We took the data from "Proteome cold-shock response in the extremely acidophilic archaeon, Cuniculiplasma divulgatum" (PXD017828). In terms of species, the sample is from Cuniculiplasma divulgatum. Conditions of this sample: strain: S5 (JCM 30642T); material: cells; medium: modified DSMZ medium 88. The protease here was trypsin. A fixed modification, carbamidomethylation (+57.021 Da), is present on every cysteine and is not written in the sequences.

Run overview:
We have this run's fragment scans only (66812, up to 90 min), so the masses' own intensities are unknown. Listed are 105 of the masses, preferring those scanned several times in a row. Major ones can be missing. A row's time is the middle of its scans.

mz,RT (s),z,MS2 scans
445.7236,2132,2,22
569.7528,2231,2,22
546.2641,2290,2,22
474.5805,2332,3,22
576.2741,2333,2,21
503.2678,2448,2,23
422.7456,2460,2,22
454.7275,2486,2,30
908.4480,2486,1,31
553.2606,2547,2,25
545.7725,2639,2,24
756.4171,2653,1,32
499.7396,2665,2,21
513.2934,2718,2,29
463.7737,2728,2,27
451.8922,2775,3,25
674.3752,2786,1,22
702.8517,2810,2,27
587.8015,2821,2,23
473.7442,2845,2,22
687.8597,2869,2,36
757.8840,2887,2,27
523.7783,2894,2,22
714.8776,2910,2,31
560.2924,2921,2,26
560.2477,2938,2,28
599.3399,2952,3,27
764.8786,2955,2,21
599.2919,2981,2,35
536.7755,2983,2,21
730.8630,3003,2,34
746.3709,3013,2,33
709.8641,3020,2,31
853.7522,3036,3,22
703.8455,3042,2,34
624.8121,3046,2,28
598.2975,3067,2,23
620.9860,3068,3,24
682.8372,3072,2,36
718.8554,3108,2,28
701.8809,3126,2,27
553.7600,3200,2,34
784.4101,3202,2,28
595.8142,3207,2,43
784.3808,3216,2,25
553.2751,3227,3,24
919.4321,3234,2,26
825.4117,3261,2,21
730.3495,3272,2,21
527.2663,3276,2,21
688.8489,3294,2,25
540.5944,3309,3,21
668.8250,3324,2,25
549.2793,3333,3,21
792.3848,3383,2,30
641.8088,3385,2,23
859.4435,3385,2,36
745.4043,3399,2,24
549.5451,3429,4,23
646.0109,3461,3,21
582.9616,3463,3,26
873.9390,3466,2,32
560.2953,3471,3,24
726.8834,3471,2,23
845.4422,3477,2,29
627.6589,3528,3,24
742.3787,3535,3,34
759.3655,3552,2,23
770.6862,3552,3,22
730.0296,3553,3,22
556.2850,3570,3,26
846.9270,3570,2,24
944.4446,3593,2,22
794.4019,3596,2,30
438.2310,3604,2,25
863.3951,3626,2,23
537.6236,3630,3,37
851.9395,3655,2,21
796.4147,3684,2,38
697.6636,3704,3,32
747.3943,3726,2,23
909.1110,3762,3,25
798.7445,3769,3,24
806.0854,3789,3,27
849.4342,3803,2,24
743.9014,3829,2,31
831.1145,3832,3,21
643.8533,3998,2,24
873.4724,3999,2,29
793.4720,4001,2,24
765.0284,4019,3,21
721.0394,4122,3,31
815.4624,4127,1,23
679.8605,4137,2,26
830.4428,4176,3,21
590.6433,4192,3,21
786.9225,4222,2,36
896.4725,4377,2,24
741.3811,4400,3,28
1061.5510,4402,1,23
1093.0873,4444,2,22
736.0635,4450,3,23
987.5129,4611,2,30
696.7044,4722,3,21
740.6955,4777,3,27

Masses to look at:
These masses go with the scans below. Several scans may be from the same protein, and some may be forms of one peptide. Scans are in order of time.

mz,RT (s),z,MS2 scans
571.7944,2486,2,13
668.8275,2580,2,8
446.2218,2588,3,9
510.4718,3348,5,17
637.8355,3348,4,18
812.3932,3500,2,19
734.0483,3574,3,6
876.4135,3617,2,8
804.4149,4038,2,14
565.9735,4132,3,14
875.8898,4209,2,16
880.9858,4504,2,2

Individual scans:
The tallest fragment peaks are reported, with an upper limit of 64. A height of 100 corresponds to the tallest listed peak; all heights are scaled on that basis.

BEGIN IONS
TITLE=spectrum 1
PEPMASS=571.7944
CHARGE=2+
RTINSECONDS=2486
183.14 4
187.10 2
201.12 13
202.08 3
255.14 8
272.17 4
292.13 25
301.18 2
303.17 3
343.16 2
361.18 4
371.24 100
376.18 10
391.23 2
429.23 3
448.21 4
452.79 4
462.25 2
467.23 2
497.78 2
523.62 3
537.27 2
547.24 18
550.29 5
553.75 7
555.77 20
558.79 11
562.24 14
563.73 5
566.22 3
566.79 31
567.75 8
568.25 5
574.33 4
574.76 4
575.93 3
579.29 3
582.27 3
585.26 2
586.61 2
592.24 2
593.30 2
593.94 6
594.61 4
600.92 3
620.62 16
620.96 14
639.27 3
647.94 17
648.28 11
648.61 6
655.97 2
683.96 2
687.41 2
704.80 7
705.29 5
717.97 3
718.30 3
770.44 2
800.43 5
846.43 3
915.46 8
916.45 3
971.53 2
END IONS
Peak labels: 303.17 is y_2 +QR, 800.43 is y_7, 915.46 is y_8 +D, 343.16 is b_3 +NID
Peptide call: NIDGLTPEQR, probability 0.90
Source protein: Metalloendopeptidase (CSP5_1525, A0A1N5VUR5)

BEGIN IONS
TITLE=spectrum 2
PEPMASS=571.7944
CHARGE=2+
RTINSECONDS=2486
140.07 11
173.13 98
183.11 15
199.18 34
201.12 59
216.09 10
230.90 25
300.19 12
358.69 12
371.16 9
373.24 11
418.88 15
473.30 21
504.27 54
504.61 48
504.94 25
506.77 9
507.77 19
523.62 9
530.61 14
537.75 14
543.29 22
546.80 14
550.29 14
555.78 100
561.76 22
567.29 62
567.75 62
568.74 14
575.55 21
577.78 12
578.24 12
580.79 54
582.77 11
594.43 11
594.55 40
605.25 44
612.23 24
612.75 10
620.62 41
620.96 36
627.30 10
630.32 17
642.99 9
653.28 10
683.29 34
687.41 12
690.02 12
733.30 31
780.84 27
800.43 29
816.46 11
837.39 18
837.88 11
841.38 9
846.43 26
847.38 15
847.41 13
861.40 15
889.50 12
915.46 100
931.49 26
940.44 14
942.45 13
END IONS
Peak labels: 630.32 is y_5, 800.43 is y_7 +GL, 915.46 is y_8 +D
Peptide call: NIDGLTPEQR, probability 0.90
Source protein: Metalloendopeptidase (CSP5_1525, A0A1N5VUR5)

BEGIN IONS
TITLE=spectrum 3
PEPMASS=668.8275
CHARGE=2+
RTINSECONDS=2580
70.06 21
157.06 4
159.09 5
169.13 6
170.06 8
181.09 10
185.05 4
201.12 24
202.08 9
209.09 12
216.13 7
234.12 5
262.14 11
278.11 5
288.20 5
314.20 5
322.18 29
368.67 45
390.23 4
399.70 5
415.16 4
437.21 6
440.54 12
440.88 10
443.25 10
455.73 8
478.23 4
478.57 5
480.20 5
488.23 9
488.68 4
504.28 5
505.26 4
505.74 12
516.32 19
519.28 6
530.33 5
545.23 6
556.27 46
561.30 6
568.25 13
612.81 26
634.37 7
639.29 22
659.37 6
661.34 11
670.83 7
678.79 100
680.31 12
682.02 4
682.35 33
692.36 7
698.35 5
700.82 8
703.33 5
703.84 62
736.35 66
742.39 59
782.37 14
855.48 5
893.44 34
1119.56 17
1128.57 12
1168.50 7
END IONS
Peak labels: 262.14 is y_2 +DK, 488.23 is y_4 +PE, 639.29 is b_5, 736.35 is b_6 +P, 368.67 is b_6++
Peptide call: WVDTHPIPEDK, probability 0.85
Source protein: Metalloendopeptidase (CSP5_1525, A0A1N5VUR5)

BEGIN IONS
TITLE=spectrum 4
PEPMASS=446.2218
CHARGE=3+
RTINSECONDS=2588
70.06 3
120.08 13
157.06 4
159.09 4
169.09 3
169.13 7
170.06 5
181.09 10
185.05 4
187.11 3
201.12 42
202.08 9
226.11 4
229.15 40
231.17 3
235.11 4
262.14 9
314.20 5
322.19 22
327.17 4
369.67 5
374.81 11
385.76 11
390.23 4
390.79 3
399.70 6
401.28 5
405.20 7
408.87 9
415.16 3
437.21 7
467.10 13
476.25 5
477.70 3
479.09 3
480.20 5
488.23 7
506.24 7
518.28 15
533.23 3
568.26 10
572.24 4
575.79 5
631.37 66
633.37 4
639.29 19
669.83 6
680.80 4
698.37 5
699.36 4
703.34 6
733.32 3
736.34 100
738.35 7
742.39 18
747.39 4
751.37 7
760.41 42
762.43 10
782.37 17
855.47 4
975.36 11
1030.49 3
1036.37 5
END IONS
Same neutral mass as scan 3, in a different charge state and at about the same time. Recurring here: scan 3's b_5, b_6, y_2 and y_4.
Peak labels: 262.14 is y_2 +DK, 488.23 is y_4 +PE, 698.37 is y_6 +PI, 575.79 is y_10++, 639.29 is b_5, 736.34 is b_6 +P
Peptide call: WVDTHPIPEDK, probability 0.90
Source protein: Metalloendopeptidase (CSP5_1525, A0A1N5VUR5)

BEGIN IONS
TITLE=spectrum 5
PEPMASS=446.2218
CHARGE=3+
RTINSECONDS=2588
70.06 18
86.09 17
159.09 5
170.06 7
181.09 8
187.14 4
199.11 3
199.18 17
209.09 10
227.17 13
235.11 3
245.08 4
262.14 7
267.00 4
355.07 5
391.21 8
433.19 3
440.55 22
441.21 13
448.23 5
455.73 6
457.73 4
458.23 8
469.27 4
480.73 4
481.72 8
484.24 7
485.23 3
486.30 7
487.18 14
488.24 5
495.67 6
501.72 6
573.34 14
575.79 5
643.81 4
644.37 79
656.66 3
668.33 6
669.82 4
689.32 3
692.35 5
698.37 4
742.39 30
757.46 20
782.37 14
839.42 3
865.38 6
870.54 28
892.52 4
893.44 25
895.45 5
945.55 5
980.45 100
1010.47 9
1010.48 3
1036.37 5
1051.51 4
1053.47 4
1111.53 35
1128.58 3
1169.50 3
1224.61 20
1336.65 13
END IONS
Same precursor as scan 4 and at about the same time. Shared peaks include that scan's y_4, y_6 and y_10++.
Peak labels: 488.24 is y_4, 698.37 is y_6 +PI, 1051.51 is y_9 +DTH, 575.79 is y_10++ +V, 440.55 is p-NH3+++, 1336.65 is p
Peptide call: WVDTHPIPEDK, probability 0.90
Source protein: Metalloendopeptidase (CSP5_1525, A0A1N5VUR5)

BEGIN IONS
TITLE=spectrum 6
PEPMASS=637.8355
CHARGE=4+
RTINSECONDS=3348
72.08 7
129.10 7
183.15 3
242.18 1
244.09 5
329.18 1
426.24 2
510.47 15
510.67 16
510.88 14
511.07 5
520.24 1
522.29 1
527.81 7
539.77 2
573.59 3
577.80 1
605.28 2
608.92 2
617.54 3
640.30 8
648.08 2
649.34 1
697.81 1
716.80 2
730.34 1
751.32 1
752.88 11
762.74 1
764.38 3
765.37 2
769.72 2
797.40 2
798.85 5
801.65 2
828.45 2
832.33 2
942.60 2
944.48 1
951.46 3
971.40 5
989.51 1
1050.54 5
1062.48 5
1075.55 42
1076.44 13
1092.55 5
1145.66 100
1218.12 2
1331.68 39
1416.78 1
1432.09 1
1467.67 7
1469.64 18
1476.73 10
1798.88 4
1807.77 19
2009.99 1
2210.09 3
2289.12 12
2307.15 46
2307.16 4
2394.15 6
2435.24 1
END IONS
Peak labels: 522.29 is y_4, 797.40 is y_7 +STS, 944.48 is y_8 +F, 2009.99 is y_17, 2210.09 is y_19 +IS, 2307.15 is y_20 +P, 769.72 is y_20+++, 2435.24 is y_21 +K, 1218.12 is y_21++, 242.18 is b_2 +IK, 2289.12 is y_20-H2O
Peptide call: IKPISDDERPEKPVFSTSFLDK, probability 0.90
Source protein: Metalloendopeptidase (CSP5_1525, A0A1N5VUR5)

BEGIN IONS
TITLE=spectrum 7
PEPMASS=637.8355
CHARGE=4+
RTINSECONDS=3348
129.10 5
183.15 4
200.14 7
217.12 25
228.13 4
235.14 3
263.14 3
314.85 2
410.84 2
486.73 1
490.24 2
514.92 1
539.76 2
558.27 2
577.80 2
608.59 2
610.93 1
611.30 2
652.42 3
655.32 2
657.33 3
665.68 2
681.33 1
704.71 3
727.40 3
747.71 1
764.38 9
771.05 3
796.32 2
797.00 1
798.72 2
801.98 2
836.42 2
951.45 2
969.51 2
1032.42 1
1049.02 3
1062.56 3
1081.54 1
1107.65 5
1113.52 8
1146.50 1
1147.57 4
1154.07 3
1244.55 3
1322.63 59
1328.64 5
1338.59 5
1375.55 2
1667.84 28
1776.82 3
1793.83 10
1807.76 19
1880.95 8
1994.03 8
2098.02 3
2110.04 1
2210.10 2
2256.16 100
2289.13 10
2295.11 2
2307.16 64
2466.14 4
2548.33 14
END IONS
Peak labels: 1049.02 is y_18++, 2210.10 is y_19 +I, 2307.16 is y_20 +P, 1154.07 is y_20++, 2289.13 is y_20-H2O, 2548.33 is p
Peptide call: IKPISDDERPEKPVFSTSFLDK, probability 0.60
Source protein: Metalloendopeptidase (CSP5_1525, A0A1N5VUR5), if the peptide is right

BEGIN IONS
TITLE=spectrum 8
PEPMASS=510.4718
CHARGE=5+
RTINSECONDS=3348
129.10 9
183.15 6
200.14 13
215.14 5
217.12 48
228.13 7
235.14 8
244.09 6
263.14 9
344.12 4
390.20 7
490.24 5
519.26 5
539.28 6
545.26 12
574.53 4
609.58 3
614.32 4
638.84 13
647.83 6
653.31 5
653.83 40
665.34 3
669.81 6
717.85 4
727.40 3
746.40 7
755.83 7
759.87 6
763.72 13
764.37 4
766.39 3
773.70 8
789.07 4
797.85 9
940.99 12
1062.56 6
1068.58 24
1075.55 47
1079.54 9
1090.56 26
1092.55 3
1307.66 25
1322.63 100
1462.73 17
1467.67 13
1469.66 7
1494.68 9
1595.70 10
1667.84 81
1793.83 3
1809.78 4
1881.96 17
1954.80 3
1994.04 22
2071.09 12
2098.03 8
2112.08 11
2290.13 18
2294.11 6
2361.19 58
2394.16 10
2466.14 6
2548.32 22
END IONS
Peak labels: 390.20 is y_7-H2O++, 2290.13 is y_20-NH3, 519.26 is b_9-NH3++, 2548.32 is p
Peptide call: IKPISDDERPEKPVFSTSFLDK, probability 0.60
Source protein: Metalloendopeptidase (CSP5_1525, A0A1N5VUR5), if the peptide is right

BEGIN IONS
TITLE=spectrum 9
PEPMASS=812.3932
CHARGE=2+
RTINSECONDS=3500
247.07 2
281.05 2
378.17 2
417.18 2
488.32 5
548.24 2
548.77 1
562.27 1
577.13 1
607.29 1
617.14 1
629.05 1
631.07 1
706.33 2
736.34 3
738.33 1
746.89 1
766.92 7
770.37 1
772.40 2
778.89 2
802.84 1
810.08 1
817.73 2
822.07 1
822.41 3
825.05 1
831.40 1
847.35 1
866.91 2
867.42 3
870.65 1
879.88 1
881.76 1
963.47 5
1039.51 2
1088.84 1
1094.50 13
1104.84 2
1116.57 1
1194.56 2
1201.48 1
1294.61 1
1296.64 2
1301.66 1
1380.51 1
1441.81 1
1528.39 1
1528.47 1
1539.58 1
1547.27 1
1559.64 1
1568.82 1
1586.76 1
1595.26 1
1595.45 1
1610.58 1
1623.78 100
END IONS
Peak labels: 607.29 is y_5, 736.34 is y_6 +E, 963.47 is y_8 +NI, 1094.50 is y_9 +M, 1294.61 is y_11 +TV, 831.40 is y_7-H2O, 1623.78 is p
Peptide call: ISETVMNIETEMAR, probability 0.90
Source protein: Metalloendopeptidase (CSP5_1525, A0A1N5VUR5)

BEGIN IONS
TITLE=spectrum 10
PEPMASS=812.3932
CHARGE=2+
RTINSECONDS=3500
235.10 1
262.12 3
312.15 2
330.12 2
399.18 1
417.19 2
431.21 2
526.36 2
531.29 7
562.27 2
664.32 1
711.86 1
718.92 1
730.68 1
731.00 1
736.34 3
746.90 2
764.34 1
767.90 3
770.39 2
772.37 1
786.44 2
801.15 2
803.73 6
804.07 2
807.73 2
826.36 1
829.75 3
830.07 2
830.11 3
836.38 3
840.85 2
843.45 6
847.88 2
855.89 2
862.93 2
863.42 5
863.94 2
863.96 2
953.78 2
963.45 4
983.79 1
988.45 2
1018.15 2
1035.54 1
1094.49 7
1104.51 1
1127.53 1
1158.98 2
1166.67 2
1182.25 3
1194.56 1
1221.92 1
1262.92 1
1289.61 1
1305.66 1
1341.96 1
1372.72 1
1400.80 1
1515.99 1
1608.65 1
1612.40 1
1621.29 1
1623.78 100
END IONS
The same precursor as scan 9 and at about the same time. The peaks in common include scan 9's y_6, y_8 and y_9.
Peak labels: 736.34 is y_6, 963.45 is y_8 +NI, 1094.49 is y_9 +M, 431.21 is b_4, 312.15 is b_3-H2O, 1623.78 is p
Peptide call: ISETVMNIETEMAR, probability 0.90
Source protein: Metalloendopeptidase (CSP5_1525, A0A1N5VUR5)

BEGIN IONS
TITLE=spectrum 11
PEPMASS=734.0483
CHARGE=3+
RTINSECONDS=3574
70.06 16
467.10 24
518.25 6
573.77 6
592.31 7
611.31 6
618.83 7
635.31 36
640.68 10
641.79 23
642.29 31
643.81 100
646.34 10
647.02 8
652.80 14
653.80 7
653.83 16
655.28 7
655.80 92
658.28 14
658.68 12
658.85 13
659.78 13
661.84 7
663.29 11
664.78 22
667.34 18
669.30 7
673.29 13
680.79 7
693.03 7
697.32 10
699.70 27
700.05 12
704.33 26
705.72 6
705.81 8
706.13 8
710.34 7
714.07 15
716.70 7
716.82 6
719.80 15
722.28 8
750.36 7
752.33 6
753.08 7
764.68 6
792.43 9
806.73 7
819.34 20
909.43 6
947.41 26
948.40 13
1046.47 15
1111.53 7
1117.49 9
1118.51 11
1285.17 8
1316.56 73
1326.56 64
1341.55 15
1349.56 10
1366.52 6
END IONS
Peak labels: nothing assigned
Peptide call: no peptide assigned

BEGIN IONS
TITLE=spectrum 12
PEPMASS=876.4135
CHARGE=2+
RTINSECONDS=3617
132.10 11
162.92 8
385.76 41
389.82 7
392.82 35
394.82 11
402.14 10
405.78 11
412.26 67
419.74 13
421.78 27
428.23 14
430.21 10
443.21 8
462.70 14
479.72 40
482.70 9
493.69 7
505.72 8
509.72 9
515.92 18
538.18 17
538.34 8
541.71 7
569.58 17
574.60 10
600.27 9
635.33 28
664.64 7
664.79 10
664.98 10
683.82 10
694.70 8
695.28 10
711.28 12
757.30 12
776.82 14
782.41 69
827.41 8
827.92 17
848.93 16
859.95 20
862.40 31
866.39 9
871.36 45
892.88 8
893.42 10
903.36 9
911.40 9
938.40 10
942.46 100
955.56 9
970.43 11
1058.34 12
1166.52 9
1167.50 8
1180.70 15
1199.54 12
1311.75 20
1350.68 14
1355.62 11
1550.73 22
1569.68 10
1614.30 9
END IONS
Peak labels: 635.33 is y_6, 782.41 is y_7 +F, 757.30 is b_6, 871.36 is b_7 +N, 970.43 is b_8 +V
Peptide call: VHEDFENVFSNLSSK, probability 0.90
Source protein: Metalloendopeptidase (CSP5_1525, A0A1N5VUR5)

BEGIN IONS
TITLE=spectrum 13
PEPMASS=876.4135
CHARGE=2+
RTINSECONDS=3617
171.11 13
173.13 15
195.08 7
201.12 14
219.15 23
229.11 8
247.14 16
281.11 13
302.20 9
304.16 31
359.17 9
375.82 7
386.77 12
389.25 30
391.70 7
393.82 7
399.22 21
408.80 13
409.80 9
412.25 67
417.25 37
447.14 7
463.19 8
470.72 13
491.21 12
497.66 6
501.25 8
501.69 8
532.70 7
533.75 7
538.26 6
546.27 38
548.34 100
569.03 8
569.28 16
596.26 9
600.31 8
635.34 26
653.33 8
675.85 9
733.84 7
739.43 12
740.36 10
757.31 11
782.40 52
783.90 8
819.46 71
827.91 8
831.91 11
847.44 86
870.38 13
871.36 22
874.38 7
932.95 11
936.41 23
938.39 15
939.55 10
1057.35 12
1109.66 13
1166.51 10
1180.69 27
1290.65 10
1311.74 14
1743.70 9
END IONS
Same precursor as scan 12 and at about the same time. Shared peaks include scan 12's b_6, b_7, y_6 and y_7.
Peak labels: 635.34 is y_6, 782.40 is y_7 +F, 391.70 is y_7++, 757.31 is b_6, 871.36 is b_7 +N, 463.19 is b_4-H2O
Peptide call: VHEDFENVFSNLSSK, probability 0.90
Source protein: Metalloendopeptidase (CSP5_1525, A0A1N5VUR5)

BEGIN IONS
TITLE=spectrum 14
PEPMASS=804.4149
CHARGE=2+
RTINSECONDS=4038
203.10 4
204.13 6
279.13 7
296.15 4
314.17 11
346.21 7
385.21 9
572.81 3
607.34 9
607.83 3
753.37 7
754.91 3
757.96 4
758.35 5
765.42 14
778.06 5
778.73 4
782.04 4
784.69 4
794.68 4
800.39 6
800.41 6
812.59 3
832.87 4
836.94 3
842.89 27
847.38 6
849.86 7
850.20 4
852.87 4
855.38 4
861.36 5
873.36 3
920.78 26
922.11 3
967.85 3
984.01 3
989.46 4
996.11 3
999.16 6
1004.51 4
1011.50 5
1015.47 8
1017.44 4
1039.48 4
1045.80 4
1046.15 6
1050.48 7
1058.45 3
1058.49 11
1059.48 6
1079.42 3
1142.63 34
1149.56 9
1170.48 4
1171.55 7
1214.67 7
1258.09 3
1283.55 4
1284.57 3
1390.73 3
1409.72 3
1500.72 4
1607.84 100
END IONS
Peak labels: 204.13 is y_2 +GK, 1050.48 is y_10, 1149.56 is y_11 +V, 1409.72 is y_13 +FI, 346.21 is b_3 +VVF, 1607.84 is p
Peptide call: VVFIVDETMGEALGK, probability 0.90
Source protein: Metalloendopeptidase (CSP5_1525, A0A1N5VUR5)

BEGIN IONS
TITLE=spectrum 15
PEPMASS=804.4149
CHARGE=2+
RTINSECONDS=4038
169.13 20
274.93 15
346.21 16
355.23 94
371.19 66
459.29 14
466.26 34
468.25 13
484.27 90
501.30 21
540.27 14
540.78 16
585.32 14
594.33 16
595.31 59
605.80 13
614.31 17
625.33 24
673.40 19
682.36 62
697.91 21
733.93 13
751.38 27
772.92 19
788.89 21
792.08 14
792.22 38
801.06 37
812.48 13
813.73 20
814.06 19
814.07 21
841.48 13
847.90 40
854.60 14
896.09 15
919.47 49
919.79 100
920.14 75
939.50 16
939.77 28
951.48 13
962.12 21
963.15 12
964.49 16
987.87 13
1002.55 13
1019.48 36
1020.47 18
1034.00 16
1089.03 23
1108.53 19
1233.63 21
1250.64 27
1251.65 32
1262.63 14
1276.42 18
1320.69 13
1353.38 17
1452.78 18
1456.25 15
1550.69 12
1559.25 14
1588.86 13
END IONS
Peak labels: 1262.63 is y_12, 346.21 is b_3 +VVF, 459.29 is b_4 +I, 673.40 is b_6 +VD
Peptide call: VVFIVDETMGEALGK, probability 0.60
Source protein: Metalloendopeptidase (CSP5_1525, A0A1N5VUR5), if the peptide is right

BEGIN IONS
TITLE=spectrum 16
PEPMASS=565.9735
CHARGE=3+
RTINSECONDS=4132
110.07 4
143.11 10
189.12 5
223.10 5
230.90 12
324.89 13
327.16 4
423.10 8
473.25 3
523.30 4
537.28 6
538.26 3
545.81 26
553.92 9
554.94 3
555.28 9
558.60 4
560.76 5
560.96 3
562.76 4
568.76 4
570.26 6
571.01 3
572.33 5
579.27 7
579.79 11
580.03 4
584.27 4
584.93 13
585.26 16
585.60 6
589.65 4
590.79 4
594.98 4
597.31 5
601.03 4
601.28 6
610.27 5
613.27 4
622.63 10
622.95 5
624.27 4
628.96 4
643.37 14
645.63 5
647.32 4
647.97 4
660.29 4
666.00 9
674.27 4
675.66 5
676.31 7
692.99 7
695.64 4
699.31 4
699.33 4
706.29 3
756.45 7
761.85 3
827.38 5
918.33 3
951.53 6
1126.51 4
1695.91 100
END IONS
Peak labels: 572.33 is y_4, 643.37 is y_5 +A, 756.45 is y_6 +I, 601.28 is b_5, 827.38 is b_7 +PE, 1695.91 is p
Peptide call: DKEDIPEIIAFLHR, probability 0.90
Source protein: Metalloendopeptidase (CSP5_1525, A0A1N5VUR5)

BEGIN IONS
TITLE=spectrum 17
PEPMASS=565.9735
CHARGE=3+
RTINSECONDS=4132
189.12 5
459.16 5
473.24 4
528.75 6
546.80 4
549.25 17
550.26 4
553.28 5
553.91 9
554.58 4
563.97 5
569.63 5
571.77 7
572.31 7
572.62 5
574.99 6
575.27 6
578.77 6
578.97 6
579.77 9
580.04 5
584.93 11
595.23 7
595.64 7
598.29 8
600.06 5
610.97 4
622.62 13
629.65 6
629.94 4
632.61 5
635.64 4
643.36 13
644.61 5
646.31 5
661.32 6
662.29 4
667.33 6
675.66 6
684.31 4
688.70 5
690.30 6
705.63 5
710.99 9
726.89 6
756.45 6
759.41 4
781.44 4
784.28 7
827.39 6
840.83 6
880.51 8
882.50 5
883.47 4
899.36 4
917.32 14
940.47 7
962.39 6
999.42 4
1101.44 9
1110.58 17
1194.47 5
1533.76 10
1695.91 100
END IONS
The same precursor as scan 16 and at about the same time. Shared peaks include that scan's b_7, y_5 and y_6.
Peak labels: 643.36 is y_5, 756.45 is y_6 +I, 726.89 is y_12++, 827.39 is b_7, 940.47 is b_8 +I, 1695.91 is p
Peptide call: DKEDIPEIIAFLHR, probability 0.90
Source protein: Metalloendopeptidase (CSP5_1525, A0A1N5VUR5)

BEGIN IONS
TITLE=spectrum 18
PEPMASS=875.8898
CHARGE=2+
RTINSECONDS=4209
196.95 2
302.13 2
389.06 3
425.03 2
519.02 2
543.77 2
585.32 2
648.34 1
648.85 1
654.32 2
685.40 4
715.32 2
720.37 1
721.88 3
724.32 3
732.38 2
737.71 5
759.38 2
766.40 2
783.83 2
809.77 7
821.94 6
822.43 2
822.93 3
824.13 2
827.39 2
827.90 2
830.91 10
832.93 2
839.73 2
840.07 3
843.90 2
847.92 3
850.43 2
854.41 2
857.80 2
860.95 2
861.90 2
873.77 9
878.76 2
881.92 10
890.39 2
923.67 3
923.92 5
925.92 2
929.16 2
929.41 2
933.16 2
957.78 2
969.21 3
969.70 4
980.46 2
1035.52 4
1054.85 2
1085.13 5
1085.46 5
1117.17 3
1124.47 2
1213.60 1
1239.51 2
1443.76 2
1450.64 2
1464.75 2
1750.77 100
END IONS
Peak labels: 715.32 is y_6, 1124.47 is y_9 +DFF, 1239.51 is y_10 +D, 302.13 is b_3 +SVD, 724.32 is b_7-H2O
Peptide call: SVDPIDDFFTYSCGK, probability 0.90
Source protein: Metalloendopeptidase (CSP5_1525, A0A1N5VUR5)

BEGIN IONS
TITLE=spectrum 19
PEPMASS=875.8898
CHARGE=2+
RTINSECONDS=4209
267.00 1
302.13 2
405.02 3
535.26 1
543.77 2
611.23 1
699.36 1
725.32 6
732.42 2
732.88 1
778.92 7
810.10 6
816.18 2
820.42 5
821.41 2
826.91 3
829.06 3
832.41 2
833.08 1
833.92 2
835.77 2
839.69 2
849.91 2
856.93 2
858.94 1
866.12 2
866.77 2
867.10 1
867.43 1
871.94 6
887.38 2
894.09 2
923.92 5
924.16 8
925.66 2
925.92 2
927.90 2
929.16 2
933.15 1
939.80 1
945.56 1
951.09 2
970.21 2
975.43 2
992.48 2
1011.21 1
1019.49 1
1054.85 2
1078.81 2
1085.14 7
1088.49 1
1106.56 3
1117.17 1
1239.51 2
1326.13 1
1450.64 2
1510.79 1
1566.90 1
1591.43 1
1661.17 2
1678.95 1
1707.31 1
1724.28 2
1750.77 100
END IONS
Peak labels: 1239.51 is y_10, 725.32 is y_12++ +PI, 302.13 is b_3 +SVD, 1750.77 is p
Peptide call: SVDPIDDFFTYSCGK, probability 0.60
Source protein: Metalloendopeptidase (CSP5_1525, A0A1N5VUR5), if the peptide is right

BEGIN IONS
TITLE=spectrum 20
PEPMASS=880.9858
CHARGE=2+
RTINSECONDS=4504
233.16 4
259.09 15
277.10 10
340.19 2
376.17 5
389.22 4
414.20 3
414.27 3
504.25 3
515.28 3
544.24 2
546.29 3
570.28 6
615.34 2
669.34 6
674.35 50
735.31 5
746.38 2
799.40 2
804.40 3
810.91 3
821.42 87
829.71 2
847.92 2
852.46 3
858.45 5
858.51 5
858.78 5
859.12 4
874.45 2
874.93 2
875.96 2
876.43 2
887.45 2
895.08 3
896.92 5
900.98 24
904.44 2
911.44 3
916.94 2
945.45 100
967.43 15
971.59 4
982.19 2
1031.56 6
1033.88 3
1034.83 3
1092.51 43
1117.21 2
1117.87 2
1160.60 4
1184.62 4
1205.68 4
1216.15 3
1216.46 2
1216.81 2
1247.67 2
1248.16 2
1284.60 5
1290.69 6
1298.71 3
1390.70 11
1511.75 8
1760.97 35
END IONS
Peak labels: 414.27 is y_4, 1205.68 is y_11, 1760.97 is p
Peptide call: EVVDIYSSLEVLPGLK, probability 0.60
Source protein: Metalloendopeptidase (CSP5_1525, A0A1N5VUR5), if the peptide is right

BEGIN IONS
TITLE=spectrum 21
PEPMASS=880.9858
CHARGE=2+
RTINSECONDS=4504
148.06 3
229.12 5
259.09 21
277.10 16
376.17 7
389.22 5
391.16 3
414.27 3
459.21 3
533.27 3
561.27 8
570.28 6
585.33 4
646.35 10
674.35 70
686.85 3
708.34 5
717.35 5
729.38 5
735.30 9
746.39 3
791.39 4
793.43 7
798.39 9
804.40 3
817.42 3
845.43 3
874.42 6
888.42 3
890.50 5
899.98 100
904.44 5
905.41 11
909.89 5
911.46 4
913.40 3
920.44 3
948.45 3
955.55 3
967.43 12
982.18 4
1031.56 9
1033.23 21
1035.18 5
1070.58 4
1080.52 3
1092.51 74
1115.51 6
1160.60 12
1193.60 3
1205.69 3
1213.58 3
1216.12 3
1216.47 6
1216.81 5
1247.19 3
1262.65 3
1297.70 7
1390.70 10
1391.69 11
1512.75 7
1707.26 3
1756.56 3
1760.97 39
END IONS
Peak labels: 414.27 is y_4, 1205.69 is y_11, 229.12 is b_2 +EV, 1760.97 is p
Peptide call: EVVDIYSSLEVLPGLK, probability 0.60
Source protein: Metalloendopeptidase (CSP5_1525, A0A1N5VUR5), if the peptide is right

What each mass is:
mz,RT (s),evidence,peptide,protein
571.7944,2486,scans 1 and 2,NIDGLTPEQR,Metalloendopeptidase (A0A1N5VUR5)
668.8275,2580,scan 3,WVDTHPIPEDK,Metalloendopeptidase (A0A1N5VUR5)
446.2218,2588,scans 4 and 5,WVDTHPIPEDK,Metalloendopeptidase (A0A1N5VUR5)
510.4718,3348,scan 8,IKPISDDERPEKPVFSTSFLDK (uncertain),"Metalloendopeptidase (A0A1N5VUR5), if the peptide is right"
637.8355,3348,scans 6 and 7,IKPISDDERPEKPVFSTSFLDK,Metalloendopeptidase (A0A1N5VUR5)
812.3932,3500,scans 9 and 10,ISETVMNIETEMAR,Metalloendopeptidase (A0A1N5VUR5)
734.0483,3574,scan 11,unassigned,-
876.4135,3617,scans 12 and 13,VHEDFENVFSNLSSK,Metalloendopeptidase (A0A1N5VUR5)
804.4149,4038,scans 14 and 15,VVFIVDETMGEALGK,Metalloendopeptidase (A0A1N5VUR5)
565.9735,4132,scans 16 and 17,DKEDIPEIIAFLHR,Metalloendopeptidase (A0A1N5VUR5)
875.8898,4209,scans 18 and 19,SVDPIDDFFTYSCGK,Metalloendopeptidase (A0A1N5VUR5)
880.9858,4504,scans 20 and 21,EVVDIYSSLEVLPGLK (uncertain),"Metalloendopeptidase (A0A1N5VUR5), if the peptide is right"

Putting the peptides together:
- Scans 1, 2, 3, 4, 5, 6, 9, 10, 12, 13, 14, 16, 17 and 18: 8 peptides of Metalloendopeptidase (CSP5_1525, A0A1N5VUR5). These scans cover residues 10-57, 129-142, 213-226, 341-355, 595-604 and 644-658 of its 669 residues. Scans 7, 8, 15, 19, 20 and 21 may belong here too.